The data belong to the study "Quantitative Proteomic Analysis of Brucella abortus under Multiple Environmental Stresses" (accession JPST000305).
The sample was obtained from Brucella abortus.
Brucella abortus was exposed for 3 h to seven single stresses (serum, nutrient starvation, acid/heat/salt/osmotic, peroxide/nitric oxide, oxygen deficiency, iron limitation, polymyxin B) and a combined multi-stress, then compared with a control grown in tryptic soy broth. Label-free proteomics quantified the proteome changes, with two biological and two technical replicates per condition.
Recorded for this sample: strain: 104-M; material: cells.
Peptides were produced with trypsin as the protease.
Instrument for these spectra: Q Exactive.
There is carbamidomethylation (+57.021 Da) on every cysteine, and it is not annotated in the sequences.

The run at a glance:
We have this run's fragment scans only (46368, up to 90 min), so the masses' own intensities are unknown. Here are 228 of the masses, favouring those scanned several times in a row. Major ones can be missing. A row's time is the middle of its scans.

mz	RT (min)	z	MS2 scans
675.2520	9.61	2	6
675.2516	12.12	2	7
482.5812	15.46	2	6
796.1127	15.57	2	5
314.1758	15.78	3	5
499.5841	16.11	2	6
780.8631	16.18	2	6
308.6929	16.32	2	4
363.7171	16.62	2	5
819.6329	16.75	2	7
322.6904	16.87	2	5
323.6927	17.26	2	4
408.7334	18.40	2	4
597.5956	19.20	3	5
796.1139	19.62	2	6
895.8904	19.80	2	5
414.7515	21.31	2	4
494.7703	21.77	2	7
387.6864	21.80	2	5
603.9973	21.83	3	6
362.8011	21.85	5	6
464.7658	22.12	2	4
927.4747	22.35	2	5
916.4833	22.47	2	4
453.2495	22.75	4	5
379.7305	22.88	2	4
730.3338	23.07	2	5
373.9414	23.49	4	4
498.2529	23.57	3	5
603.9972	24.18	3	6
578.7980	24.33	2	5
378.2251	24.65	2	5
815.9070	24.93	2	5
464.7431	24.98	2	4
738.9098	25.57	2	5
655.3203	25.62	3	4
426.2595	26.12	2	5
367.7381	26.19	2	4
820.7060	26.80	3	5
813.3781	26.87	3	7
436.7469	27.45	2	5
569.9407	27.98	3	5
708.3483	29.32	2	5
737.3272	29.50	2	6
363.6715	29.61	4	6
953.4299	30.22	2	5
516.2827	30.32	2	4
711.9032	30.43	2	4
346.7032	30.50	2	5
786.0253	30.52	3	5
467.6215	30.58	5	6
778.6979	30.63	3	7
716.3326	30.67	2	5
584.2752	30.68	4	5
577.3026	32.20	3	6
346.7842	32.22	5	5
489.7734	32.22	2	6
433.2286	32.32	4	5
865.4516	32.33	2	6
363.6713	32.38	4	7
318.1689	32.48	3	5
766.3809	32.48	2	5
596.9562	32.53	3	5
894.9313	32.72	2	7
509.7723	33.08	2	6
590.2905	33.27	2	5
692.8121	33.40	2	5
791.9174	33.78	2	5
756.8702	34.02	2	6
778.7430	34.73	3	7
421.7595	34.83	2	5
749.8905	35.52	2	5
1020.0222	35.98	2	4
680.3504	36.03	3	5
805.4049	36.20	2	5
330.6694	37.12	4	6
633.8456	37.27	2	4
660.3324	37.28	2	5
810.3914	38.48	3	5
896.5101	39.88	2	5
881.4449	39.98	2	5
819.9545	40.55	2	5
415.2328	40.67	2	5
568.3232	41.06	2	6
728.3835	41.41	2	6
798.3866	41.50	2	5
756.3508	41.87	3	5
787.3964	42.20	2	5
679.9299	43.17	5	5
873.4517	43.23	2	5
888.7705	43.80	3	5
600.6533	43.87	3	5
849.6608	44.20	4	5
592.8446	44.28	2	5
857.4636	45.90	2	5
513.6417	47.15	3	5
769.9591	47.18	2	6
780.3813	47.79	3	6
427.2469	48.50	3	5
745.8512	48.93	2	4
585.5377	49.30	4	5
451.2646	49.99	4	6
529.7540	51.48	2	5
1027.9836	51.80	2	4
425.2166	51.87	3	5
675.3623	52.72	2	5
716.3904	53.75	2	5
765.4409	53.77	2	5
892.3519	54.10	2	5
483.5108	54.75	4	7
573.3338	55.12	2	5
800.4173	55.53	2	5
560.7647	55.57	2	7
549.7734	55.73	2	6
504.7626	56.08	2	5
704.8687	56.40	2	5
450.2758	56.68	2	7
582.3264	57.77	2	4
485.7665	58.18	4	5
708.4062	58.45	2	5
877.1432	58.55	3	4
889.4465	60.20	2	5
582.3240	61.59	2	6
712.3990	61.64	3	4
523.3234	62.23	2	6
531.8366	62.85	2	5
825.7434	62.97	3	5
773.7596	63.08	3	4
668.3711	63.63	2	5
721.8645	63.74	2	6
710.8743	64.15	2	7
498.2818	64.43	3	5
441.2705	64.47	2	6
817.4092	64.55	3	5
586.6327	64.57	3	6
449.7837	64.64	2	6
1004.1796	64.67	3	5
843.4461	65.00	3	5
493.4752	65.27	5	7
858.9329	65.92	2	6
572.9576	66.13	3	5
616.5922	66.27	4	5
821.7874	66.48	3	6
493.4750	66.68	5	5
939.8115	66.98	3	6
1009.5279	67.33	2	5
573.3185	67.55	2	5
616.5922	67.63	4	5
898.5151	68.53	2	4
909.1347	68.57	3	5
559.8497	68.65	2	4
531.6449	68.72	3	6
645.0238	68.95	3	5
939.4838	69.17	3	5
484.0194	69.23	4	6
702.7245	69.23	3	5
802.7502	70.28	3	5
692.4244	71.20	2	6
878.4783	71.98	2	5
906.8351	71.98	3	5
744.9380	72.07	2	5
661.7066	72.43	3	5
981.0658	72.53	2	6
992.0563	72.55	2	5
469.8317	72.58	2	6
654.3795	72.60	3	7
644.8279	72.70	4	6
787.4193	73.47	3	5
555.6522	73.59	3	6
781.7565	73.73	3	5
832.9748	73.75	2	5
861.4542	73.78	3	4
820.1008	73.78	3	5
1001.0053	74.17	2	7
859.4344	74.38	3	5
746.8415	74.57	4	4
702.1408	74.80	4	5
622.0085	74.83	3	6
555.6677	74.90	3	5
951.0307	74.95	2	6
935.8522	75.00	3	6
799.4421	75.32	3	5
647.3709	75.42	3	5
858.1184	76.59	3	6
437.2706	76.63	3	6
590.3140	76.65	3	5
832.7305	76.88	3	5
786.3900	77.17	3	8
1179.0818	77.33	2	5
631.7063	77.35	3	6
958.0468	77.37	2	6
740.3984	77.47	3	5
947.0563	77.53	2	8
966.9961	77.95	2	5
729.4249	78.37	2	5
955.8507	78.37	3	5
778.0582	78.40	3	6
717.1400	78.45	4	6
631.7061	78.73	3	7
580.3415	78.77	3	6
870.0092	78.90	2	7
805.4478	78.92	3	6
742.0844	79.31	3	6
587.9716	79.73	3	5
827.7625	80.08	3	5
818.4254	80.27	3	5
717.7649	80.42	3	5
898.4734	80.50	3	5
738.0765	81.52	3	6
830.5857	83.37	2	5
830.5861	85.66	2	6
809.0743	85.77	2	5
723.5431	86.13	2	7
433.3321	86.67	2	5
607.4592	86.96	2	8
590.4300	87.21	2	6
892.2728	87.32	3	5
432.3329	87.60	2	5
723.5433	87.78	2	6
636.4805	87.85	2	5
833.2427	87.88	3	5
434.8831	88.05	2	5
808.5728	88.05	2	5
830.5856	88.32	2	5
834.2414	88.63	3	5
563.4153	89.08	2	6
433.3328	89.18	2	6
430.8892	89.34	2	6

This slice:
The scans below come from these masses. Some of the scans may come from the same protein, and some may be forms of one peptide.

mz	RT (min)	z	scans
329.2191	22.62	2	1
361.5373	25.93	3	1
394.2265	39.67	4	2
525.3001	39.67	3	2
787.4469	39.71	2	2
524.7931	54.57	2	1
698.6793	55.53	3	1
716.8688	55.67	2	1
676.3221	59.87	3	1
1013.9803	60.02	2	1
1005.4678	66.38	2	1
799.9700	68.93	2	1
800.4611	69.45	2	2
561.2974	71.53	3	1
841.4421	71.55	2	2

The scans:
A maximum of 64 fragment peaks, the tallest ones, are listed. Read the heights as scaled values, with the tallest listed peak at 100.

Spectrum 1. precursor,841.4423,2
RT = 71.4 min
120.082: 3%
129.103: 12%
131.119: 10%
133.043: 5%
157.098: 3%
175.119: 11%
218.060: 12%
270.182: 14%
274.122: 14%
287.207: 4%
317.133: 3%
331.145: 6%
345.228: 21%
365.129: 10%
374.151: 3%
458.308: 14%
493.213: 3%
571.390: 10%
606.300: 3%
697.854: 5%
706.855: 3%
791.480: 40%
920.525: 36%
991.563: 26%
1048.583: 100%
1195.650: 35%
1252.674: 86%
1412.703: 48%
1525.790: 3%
Peak annotations: 175.119 (y1), 345.228 (y3), 458.308 (y4), 571.390 (y5), 791.480 (y7), 920.525 (y8), 991.563 (y9), 1048.583 (y10), 1195.650 (y11), 1252.674 (y12), 1412.703 (y13), 706.855 (y13 2+), 1525.790 (y14), 157.098 (b2), 270.182 (b3), 697.854 (y13-H2O 2+), 129.103 (a2), 218.060 (int CG), 274.122 (int IC), 331.145 (int ICG), 365.129 (int CGF), 120.082 (immonium F), 133.043 (immonium C(cam))
Interpretation: GVICGFGAEGYLLGLR
How sure: 0.99
Also possible: none close
From: 3-dehydroquinate dehydratase (aroQ, P0C101)

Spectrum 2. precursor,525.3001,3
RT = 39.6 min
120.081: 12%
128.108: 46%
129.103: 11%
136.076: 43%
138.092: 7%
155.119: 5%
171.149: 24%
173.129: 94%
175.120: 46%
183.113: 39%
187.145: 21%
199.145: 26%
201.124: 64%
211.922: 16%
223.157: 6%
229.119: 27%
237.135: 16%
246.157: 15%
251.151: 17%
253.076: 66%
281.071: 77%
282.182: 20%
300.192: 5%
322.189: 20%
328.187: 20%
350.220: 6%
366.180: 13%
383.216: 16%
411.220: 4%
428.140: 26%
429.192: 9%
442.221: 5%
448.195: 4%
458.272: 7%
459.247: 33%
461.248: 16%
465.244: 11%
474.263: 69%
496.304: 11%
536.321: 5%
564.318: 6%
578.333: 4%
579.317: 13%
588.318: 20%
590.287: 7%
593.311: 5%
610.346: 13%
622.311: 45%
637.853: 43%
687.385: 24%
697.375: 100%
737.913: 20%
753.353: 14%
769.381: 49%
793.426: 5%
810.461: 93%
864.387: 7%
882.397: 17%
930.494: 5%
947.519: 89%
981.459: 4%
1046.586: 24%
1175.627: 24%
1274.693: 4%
Peak annotations: 175.120 (y1), 246.157 (y2), 383.216 (y3), 496.304 (y4), 610.346 (y5), 697.375 (y6), 810.461 (y7), 947.519 (y8), 474.263 (y8 2+), 1046.586 (y9), 1175.627 (y10), 588.318 (y10 2+), 1274.693 (y11), 637.853 (y11 2+), 687.385 (y12 2+), 737.913 (y13 2+), 201.124 (b2), 300.192 (b3), 593.311 (y5-NH3), 793.426 (y7-NH3), 930.494 (y8-NH3), 579.317 (y10-H2O 2+), 183.113 (b2-H2O), 282.182 (b3-H2O), 173.129 (a2), 171.149 (int VV-CO), 199.145 (int VV), 223.157 (int HL-CO), 229.119 (int VE), 237.135 (int VH), 251.151 (int HL), 322.189 (int IHA), 328.187 (int VVE), 350.220 (int VHL), 366.180 (int EVH), 465.244 (int VEVH)
Interpretation: VTVVEVHLSNIHAR
How sure: 0.99
Also possible: none close
From: 3-dehydroquinate dehydratase (aroQ, P0C101)

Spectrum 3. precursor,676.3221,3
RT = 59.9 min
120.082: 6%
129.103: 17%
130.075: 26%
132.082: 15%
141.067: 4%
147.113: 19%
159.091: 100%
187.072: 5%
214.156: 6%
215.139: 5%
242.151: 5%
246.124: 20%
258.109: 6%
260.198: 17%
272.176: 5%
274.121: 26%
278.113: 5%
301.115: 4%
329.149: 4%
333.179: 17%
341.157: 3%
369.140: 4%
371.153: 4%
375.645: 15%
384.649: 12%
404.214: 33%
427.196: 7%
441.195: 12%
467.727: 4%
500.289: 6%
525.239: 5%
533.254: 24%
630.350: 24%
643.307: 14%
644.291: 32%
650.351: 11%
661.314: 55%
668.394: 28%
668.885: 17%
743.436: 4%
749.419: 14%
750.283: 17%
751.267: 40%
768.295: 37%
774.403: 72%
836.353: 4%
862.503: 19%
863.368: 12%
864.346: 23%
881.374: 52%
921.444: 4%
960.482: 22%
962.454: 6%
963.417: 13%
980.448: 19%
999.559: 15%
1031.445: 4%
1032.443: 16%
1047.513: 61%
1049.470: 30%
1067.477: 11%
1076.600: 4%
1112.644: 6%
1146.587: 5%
Peak annotations: 147.113 (y1), 333.179 (y3), 404.214 (y4), 533.254 (y5), 661.314 (y6), 774.403 (y7), 960.482 (y8), 1047.513 (y9), 1146.587 (y10), 768.295 (b7), 384.649 (b7 2+), 881.374 (b8), 441.195 (b8 2+), 980.448 (b9), 1067.477 (b10), 129.103 (y1-H2O), 643.307 (y6-H2O), 644.291 (y6-NH3), 750.283 (b7-H2O), 751.267 (b7-NH3), 375.645 (b7-H2O 2+), 863.368 (b8-H2O), 864.346 (b8-NH3), 963.417 (b9-NH3), 1049.470 (b10-H2O), 525.239 (b10-H2O 2+), 187.072 (int EG), 214.156 (int IQ-CO), 242.151 (int IQ), 246.124 (int SW-CO), 258.109 (int QE), 274.121 (int SW), 329.149 (int QEA), 159.091 (immonium W)
Interpretation: QSNHEGDLVSWIQEAGEK
How sure: 0.99
Also possible: none close
From: 3-dehydroquinate dehydratase (aroQ, P0C101)

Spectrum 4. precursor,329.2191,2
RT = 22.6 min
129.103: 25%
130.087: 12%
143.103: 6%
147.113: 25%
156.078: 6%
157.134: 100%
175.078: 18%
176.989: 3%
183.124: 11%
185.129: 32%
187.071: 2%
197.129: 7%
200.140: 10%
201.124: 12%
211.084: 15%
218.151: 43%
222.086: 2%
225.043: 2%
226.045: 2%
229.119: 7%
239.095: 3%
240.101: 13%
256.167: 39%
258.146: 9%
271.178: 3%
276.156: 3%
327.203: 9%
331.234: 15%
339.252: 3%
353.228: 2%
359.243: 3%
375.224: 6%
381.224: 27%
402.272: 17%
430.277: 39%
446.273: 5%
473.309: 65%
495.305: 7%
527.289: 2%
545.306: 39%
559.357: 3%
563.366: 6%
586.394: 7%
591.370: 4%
Peak annotations: 147.113 (y1), 218.151 (y2), 331.234 (y3), 402.272 (y4), 473.309 (y5), 586.394 (y6), 185.129 (b2), 256.167 (b3), 327.203 (b4), 129.103 (y1-H2O), 130.087 (y1-NH3), 200.140 (y2-H2O), 201.124 (y2-NH3), 157.134 (a2)
Interpretation: ALAAIAK
How sure: 0.99
Also possible: none close
From: 3-dehydroquinate dehydratase (aroQ, P0C101)

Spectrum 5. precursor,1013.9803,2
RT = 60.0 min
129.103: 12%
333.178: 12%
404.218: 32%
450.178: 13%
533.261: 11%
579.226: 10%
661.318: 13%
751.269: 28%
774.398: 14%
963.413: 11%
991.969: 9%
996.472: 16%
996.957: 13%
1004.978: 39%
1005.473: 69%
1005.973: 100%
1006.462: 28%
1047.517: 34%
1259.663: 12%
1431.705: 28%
The same neutral mass as scan 3, in a different charge state and at about the same time. The peaks in common include scan 3's y3, y4, y5, y6, y7 and y9.
Peak annotations: 333.178 (y3), 404.218 (y4), 533.261 (y5), 661.318 (y6), 774.398 (y7), 1047.517 (y9), 1259.663 (y11), 1431.705 (y13), 129.103 (y1-H2O), 450.178 (b4-NH3), 579.226 (b5-NH3), 751.269 (b7-NH3), 963.413 (b9-NH3), 1004.978 (p-H2O 2+), 1005.473 (p-NH3 2+), 1005.973 (p-NH3 2+ 13C)
Interpretation: QSNHEGDLVSWIQEAGEK
How sure: 0.90
Also possible: none close
From: 3-dehydroquinate dehydratase (aroQ, P0C101)

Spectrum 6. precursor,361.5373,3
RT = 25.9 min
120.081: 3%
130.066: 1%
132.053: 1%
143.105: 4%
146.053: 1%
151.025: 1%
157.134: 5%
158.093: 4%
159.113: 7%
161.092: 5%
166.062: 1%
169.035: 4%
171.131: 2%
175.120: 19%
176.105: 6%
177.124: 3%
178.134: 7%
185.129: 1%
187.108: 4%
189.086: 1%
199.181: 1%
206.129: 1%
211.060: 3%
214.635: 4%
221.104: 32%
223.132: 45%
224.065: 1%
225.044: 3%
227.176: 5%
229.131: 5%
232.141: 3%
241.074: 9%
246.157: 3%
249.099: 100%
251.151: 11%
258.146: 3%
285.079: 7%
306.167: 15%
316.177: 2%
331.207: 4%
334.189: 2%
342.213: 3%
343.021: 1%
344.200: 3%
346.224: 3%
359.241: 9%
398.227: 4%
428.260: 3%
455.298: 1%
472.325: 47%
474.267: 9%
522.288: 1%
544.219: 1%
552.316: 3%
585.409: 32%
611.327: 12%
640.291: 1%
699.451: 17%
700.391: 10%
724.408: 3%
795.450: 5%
Peak annotations: 175.120 (y1), 359.241 (y3), 474.267 (y4), 611.327 (y5), 306.167 (y5 2+), 724.408 (y6), 795.450 (y7), 398.227 (y7 2+), 189.086 (b2), 158.093 (y1-NH3), 342.213 (y3-NH3), 161.092 (a2)
Interpretation: TSVAIHDAIR
How sure: 0.98
Also possible: none close
From: 3-dehydroquinate dehydratase (aroQ, P0C101)

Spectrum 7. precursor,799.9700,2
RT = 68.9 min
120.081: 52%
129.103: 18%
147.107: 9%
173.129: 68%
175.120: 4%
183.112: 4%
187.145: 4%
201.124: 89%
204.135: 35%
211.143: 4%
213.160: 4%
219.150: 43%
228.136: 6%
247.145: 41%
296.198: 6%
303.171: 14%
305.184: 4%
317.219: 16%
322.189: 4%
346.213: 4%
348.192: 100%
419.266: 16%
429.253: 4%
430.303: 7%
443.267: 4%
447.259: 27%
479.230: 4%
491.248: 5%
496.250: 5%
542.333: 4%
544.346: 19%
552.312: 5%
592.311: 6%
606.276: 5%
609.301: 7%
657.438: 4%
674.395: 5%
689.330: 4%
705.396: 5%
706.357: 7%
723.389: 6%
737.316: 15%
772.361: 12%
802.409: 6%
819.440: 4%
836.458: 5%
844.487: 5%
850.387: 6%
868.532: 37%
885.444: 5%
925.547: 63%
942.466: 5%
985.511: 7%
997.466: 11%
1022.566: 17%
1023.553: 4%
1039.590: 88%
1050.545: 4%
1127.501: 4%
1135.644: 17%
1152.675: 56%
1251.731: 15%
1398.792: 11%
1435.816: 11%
Peak annotations: 204.135 (y2), 317.219 (y3), 430.303 (y4), 544.346 (y5), 657.438 (y6), 868.532 (y8), 925.547 (y9), 1039.590 (y10), 1152.675 (y11), 1251.731 (y12), 201.124 (b2), 348.192 (b3), 447.259 (b4), 674.395 (b6), 129.103 (y1-H2O), 1022.566 (y10-NH3), 1135.644 (y11-NH3), 183.112 (b2-H2O), 429.253 (b4-H2O), 542.333 (b5-H2O), 173.129 (a2), 419.266 (a4), 213.160 (int VL), 219.150 (int VF-CO), 228.136 (int LN), 247.145 (int VF), 346.213 (int VFV), 552.312 (int PNLNL), 120.081 (immonium F)
Interpretation: TVFVLNGPNLNLLGK
How sure: 0.99
Also possible: none close
From: 3-dehydroquinate dehydratase (aroQ, P0C101)

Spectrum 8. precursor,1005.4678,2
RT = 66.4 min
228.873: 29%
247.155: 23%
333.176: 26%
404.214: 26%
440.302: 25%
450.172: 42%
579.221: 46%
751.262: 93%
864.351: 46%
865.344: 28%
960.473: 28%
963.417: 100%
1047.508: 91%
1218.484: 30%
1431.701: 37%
Relative to scan 3, the neutral mass is about 17.02 Da lighter. The peaks in common include that scan's y3, y4, y8 and y9. Moved by the same mass: that scan's b7 to 751.262, b8 to 864.351, b9 to 963.417.
Peak annotations: 333.176 (y3), 404.214 (y4), 960.473 (y8), 1047.508 (y9), 1431.701 (y13), 450.172 (b4), 579.221 (b5), 751.262 (b7), 864.351 (b8), 963.417 (b9)
Interpretation: [Gln->pyro-Glu]-QSNHEGDLVSWIQEAGEK
How sure: 0.90
Also possible: none close
From: 3-dehydroquinate dehydratase (aroQ, P0C101)

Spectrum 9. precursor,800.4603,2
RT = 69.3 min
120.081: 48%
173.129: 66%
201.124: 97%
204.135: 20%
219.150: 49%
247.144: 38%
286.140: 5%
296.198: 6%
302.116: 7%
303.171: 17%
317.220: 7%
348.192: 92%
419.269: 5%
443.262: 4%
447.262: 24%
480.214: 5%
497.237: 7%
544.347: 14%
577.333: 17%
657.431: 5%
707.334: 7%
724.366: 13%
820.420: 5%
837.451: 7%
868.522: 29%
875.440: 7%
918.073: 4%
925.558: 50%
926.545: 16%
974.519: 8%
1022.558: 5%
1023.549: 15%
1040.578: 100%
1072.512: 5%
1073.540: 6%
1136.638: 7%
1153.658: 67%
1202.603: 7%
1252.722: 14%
Compared with scan 7, the neutral mass is about 0.98 Da heavier. Shared peaks include scan 7's b3, b4, y2, y3, y5, y6, y8 and y9. Moved by the same mass: that scan's y10 to 1040.578, y11 to 1153.658, y12 to 1252.722.
Peak annotations: 204.135 (y2), 317.220 (y3), 544.347 (y5), 657.431 (y6), 868.522 (y8), 925.558 (y9), 1040.578 (y10), 1153.658 (y11), 577.333 (y11 2+), 1252.722 (y12), 201.124 (b2), 348.192 (b3), 447.262 (b4), 1023.549 (y10-NH3), 1136.638 (y11-NH3), 173.129 (a2), 419.269 (a4), 219.150 (int VF-CO), 247.144 (int VF), 286.140 (int LN[Deamidated]G), 120.081 (immonium F)
Interpretation: TVFVLN[Deamidated]GPNLNLLGK
How sure: 0.90
Also possible: none close
From: 3-dehydroquinate dehydratase (aroQ, P0C101)

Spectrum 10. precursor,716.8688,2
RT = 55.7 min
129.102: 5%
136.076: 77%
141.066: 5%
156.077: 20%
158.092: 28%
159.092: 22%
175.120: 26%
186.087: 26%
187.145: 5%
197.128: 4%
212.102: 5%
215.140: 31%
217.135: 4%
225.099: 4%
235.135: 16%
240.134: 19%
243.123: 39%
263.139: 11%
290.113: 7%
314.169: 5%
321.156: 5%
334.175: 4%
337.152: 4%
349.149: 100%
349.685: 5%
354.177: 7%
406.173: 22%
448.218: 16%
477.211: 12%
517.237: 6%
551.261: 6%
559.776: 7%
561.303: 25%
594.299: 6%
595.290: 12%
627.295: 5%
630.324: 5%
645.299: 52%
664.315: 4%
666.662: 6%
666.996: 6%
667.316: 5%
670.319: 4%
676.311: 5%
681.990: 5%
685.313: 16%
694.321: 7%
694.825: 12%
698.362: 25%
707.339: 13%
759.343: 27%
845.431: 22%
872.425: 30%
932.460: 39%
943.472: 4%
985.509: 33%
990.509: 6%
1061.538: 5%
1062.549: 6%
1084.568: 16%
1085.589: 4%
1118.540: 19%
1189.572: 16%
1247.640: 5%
Peak annotations: 156.077 (y1), 406.173 (y3), 477.211 (y4), 645.299 (y6), 759.343 (y7), 872.425 (y8), 985.509 (y9), 1084.568 (y10), 1247.640 (y11), 186.087 (b2), 349.149 (b3), 448.218 (b4), 561.303 (b5), 225.099 (y2-H2O), 627.295 (y6-H2O), 158.092 (a2), 321.156 (a3), 212.102 (int NP), 240.134 (int PAA), 263.139 (int YV), 334.175 (int AYV), 354.177 (int NPAA), 136.076 (immonium Y)
Interpretation: NAYVLINPAAYSH
How sure: 0.99
Also possible: none close
From: 3-dehydroquinate dehydratase (aroQ, P0C101)

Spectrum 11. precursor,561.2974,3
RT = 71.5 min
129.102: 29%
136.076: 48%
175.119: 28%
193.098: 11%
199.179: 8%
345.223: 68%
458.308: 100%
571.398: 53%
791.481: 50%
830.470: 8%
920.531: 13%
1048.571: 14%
The same neutral mass as scan 1, in a different charge state and at about the same time. Recurring here: that scan's y1, y3, y4, y5, y7, y8 and y10.
Peak annotations: 175.119 (y1), 345.223 (y3), 458.308 (y4), 571.398 (y5), 791.481 (y7), 920.531 (y8), 1048.571 (y10), 129.102 (a2), 136.076 (immonium Y)
Interpretation: GVICGFGAEGYLLGLR
How sure: 0.90
Also possible: none close
From: 3-dehydroquinate dehydratase (aroQ, P0C101)

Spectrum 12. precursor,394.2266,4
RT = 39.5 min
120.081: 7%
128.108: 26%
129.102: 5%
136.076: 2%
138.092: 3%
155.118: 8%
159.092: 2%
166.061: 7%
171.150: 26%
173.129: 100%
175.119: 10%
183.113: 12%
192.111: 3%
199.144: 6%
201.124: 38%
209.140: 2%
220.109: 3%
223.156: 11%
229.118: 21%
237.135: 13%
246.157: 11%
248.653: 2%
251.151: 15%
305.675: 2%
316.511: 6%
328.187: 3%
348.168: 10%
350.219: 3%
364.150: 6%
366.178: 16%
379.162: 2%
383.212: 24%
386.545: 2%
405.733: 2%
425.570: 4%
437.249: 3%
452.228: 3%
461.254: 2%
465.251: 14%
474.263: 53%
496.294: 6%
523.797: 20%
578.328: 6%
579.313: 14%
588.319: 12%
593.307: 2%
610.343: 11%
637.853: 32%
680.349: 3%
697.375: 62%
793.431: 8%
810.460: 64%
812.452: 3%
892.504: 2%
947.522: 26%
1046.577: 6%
The same neutral mass as scan 2, in a different charge state and at about the same time. Shared peaks include that scan's y3, y5, y6, y7, y8, y8 2+, y10 2+ and y11 2+.
Peak annotations: 175.119 (y1), 246.157 (y2), 383.212 (y3), 192.111 (y3 2+), 248.653 (y4 2+), 610.343 (y5), 305.675 (y5 2+), 697.375 (y6), 810.460 (y7), 405.733 (y7 2+), 947.522 (y8), 474.263 (y8 2+), 316.511 (y8 3+), 523.797 (y9 2+), 588.319 (y10 2+), 637.853 (y11 2+), 425.570 (y11 3+), 201.124 (b2), 680.349 (y6-NH3), 793.431 (y7-NH3), 579.313 (y10-H2O 2+), 183.113 (b2-H2O), 173.129 (a2), 171.150 (int VV-CO), 199.144 (int VV), 209.140 (int VH-CO), 223.156 (int HL-CO), 229.118 (int VE), 237.135 (int VH), 251.151 (int HL), 328.187 (int VVE), 348.168 (int EVH-H2O), 350.219 (int VHL), 366.178 (int EVH), 437.249 (int VHLS), 452.228 (int HLSN)
Interpretation: VTVVEVHLSNIHAR
How sure: 0.99
Also possible: none close
From: 3-dehydroquinate dehydratase (aroQ, P0C101)

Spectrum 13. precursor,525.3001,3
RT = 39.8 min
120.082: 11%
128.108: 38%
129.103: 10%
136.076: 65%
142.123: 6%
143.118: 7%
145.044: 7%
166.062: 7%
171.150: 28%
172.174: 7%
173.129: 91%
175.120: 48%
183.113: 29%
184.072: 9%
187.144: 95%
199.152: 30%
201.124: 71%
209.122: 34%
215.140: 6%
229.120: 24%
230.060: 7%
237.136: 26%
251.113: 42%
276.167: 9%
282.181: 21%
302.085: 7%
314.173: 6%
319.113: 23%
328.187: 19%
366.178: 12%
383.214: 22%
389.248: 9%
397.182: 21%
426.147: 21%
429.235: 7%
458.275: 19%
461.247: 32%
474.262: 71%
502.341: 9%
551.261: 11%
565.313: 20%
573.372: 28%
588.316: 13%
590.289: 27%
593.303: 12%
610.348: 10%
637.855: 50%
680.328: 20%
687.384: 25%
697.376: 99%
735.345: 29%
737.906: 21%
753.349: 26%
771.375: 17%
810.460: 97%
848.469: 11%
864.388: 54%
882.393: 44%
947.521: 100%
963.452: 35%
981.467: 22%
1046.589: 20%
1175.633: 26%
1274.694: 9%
The same precursor as scan 2 and at about the same time. The peaks in common include that scan's y8 2+, y9, y10, y10 2+, y11, y11 2+, y12 2+ and y13 2+.
Peak annotations: 175.120 (y1), 383.214 (y3), 610.348 (y5), 697.376 (y6), 810.460 (y7), 947.521 (y8), 474.262 (y8 2+), 1046.589 (y9), 1175.633 (y10), 588.316 (y10 2+), 1274.694 (y11), 637.855 (y11 2+), 687.384 (y12 2+), 737.906 (y13 2+), 201.124 (b2), 183.113 (b2-H2O), 282.181 (b3-H2O), 173.129 (a2), 229.120 (int VE), 237.136 (int VH), 328.187 (int VVE), 366.178 (int EVH), 429.235 (int TVVE)
Interpretation: VTVVEVHLSNIHAR
How sure: 0.99
Also possible: none close
From: 3-dehydroquinate dehydratase (aroQ, P0C101)

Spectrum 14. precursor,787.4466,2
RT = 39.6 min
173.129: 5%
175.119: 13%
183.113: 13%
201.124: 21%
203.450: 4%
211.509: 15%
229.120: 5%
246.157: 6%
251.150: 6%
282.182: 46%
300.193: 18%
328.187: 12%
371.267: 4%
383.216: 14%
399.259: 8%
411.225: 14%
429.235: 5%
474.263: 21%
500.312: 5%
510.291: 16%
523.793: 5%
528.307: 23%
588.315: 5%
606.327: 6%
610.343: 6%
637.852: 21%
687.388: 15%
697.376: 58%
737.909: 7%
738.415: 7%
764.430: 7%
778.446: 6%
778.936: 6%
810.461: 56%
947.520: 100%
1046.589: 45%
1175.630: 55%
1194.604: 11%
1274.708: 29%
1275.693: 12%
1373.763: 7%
The same neutral mass as scan 2, at another charge and at about the same time. Shared peaks include scan 2's y8 2+, y9, y10, y10 2+, y11, y11 2+, y12 2+ and y13 2+.
Peak annotations: 175.119 (y1), 246.157 (y2), 383.216 (y3), 610.343 (y5), 697.376 (y6), 810.461 (y7), 947.520 (y8), 474.263 (y8 2+), 1046.589 (y9), 523.793 (y9 2+), 1175.630 (y10), 588.315 (y10 2+), 1274.708 (y11), 637.852 (y11 2+), 1373.763 (y12), 687.388 (y12 2+), 737.909 (y13 2+), 201.124 (b2), 300.193 (b3), 399.259 (b4), 528.307 (b5), 764.430 (b7), 183.113 (b2-H2O), 282.182 (b3-H2O), 510.291 (b5-H2O), 173.129 (a2), 371.267 (a4), 500.312 (a5), 778.446 (p-H2O 2+), 778.936 (p-NH3 2+), 229.120 (int VE), 251.150 (int HL), 328.187 (int VVE), 429.235 (int TVVE), 738.415 (y13 2+ 13C)
Interpretation: VTVVEVHLSNIHAR
How sure: 0.99
Also possible: none close
From: 3-dehydroquinate dehydratase (aroQ, P0C101)

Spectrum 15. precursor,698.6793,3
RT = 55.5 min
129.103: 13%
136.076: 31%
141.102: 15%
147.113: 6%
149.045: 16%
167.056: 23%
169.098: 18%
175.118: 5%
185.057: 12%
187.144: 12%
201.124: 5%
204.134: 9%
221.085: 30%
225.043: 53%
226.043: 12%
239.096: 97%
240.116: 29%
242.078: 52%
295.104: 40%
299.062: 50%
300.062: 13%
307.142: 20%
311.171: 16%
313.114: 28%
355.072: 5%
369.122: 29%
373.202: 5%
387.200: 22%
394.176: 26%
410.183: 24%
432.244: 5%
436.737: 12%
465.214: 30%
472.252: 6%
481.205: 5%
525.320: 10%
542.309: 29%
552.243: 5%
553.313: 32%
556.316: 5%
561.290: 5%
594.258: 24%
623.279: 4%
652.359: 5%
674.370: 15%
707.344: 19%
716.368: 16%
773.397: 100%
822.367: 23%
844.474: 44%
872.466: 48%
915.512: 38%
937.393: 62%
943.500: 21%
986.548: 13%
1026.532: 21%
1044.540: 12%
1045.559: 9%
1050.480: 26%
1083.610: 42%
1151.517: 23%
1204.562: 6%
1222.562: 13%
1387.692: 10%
Peak annotations: 147.113 (y1), 307.142 (y2), 394.176 (y3), 465.214 (y4), 594.258 (y5), 707.344 (y6), 822.367 (y7), 937.393 (y8), 1050.480 (y9), 1151.517 (y10), 1222.562 (y11), 553.313 (b5), 716.368 (b6), 773.397 (b7), 387.200 (b7 2+), 872.466 (b8), 436.737 (b8 2+), 943.500 (b9), 472.252 (b9 2+), 1044.540 (b10), 1387.692 (b13), 129.103 (y1-H2O), 1204.562 (y11-H2O), 1026.532 (b10-H2O), 844.474 (a8), 915.512 (a9), 136.076 (immonium Y)
Interpretation: REPGIYGVATLDDIEASCK
How sure: 0.99
Also possible: none close
From: 3-dehydroquinate dehydratase (aroQ, P0C101)

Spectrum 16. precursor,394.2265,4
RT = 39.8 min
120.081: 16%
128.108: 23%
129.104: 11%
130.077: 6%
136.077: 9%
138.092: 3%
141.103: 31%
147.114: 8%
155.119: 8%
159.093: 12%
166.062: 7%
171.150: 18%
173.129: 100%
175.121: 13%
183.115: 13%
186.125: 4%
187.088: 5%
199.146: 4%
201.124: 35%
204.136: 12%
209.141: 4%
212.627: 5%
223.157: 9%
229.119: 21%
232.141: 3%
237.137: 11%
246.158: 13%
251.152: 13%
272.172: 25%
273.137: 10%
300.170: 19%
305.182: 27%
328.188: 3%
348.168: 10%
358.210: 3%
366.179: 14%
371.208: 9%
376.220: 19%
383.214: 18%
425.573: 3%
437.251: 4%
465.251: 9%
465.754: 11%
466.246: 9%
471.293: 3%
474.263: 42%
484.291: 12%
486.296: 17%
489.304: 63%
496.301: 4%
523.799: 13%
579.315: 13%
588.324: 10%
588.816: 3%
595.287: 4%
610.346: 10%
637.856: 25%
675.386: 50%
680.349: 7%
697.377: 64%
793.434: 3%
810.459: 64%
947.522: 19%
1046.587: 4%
Same precursor as scan 12 and at about the same time. Shared peaks include that scan's y6, y7, y8, y8 2+, y9 2+, y10 2+, y11 2+ and y11 3+.
Peak annotations: 175.121 (y1), 246.158 (y2), 383.214 (y3), 496.301 (y4), 610.346 (y5), 697.377 (y6), 810.459 (y7), 947.522 (y8), 474.263 (y8 2+), 1046.587 (y9), 523.799 (y9 2+), 588.324 (y10 2+), 637.856 (y11 2+), 425.573 (y11 3+), 201.124 (b2), 680.349 (y6-NH3), 793.434 (y7-NH3), 465.754 (y8-NH3 2+), 579.315 (y10-H2O 2+), 183.115 (b2-H2O), 173.129 (a2), 171.150 (int VV-CO), 199.146 (int VV), 209.141 (int VH-CO), 223.157 (int HL-CO), 229.119 (int VE), 237.137 (int VH), 251.152 (int HL), 328.188 (int VVE), 348.168 (int EVH-H2O), 366.179 (int EVH), 437.251 (int VHLS), 465.251 (int VEVH)
Interpretation: VTVVEVHLSNIHAR
How sure: 0.99
Also possible: none close
From: 3-dehydroquinate dehydratase (aroQ, P0C101)

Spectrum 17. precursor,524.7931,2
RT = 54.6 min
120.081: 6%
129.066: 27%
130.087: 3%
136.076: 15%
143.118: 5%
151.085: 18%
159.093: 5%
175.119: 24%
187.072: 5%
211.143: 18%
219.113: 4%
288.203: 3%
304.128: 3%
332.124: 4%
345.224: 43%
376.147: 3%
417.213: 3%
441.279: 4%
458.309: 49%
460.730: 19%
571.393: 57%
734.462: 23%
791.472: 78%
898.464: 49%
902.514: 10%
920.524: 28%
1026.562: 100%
Relative to scan 1, the neutral mass is about 633.30 Da lighter. Shared peaks include that scan's y1, y3, y4, y5, y7 and y8.
Peak annotations: 175.119 (y1), 288.203 (y2), 345.224 (y3), 458.309 (y4), 571.393 (y5), 734.462 (y6), 791.472 (y7), 920.524 (y8), 129.066 (b2), 441.279 (y4-NH3), 902.514 (y8-H2O), 187.072 (int EG), 136.076 (immonium Y)
Interpretation: GAEGYLLGLR
How sure: 0.99
Also possible: none close
From: 3-dehydroquinate dehydratase (aroQ, P0C101)

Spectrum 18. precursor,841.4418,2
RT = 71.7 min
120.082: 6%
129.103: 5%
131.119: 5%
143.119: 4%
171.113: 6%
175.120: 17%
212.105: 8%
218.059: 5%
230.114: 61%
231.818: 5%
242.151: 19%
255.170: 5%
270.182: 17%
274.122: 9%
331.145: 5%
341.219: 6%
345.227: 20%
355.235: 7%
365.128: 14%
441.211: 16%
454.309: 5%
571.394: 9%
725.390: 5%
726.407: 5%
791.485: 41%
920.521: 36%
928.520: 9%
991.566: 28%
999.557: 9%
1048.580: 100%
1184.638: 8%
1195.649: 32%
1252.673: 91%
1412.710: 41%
The same precursor as scan 1 and at about the same time. Recurring here: scan 1's y5, y7, y8, y9, y10, y11, y12 and y13.
Peak annotations: 175.120 (y1), 345.227 (y3), 571.394 (y5), 791.485 (y7), 920.521 (y8), 991.566 (y9), 1048.580 (y10), 1195.649 (y11), 1252.673 (y12), 1412.710 (y13), 270.182 (b3), 129.103 (a2), 143.119 (int LG-CO), 171.113 (int LG), 218.059 (int CG), 274.122 (int IC), 331.145 (int ICG), 365.128 (int CGF), 120.082 (immonium F)
Interpretation: GVICGFGAEGYLLGLR
How sure: 0.99
Also possible: none close
From: 3-dehydroquinate dehydratase (aroQ, P0C101)

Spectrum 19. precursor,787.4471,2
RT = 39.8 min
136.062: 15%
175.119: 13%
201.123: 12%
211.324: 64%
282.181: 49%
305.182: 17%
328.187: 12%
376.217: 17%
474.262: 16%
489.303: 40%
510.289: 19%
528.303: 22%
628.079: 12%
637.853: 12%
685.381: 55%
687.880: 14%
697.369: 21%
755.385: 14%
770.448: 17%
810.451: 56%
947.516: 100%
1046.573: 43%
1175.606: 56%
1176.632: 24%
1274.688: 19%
Same precursor as scan 14 and at about the same time. Shared peaks include that scan's y6, y7, y8, y8 2+, y9, y10, y11 and y11 2+.
Peak annotations: 175.119 (y1), 697.369 (y6), 810.451 (y7), 947.516 (y8), 474.262 (y8 2+), 1046.573 (y9), 1175.606 (y10), 1274.688 (y11), 637.853 (y11 2+), 201.123 (b2), 528.303 (b5), 282.181 (b3-H2O), 510.289 (b5-H2O), 328.187 (int VVE)
Interpretation: VTVVEVHLSNIHAR
How sure: 0.99
Also possible: none close
From: 3-dehydroquinate dehydratase (aroQ, P0C101)

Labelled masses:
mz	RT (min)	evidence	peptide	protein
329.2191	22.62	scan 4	ALAAIAK	aroQ
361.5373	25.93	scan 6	TSVAIHDAIR	aroQ
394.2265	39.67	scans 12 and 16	VTVVEVHLSNIHAR	aroQ
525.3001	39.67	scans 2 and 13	VTVVEVHLSNIHAR	aroQ
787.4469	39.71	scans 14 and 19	VTVVEVHLSNIHAR	aroQ
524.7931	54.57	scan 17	GAEGYLLGLR	aroQ
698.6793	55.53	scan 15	REPGIYGVATLDDIEASCK	aroQ
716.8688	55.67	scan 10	NAYVLINPAAYSH	aroQ
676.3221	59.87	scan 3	QSNHEGDLVSWIQEAGEK	aroQ
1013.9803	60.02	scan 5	QSNHEGDLVSWIQEAGEK	aroQ
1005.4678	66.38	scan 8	[Gln->pyro-Glu]-QSNHEGDLVSWIQEAGEK	aroQ
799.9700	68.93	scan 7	TVFVLNGPNLNLLGK	aroQ
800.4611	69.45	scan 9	TVFVLN[Deamidated]GPNLNLLGK	aroQ
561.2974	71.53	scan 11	GVICGFGAEGYLLGLR	aroQ
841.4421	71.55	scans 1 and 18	GVICGFGAEGYLLGLR	aroQ

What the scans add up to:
- Scans 1, 2, 3, 4, 5, 6, 7, 8, 9, 10, 11, 12, 13, 14, 15, 16, 17, 18 and 19: 9 peptides of 3-dehydroquinate dehydratase (aroQ, P0C101). These scans cover residues 4-37, 51-91, 95-108 and 123-145 of its 157 residues.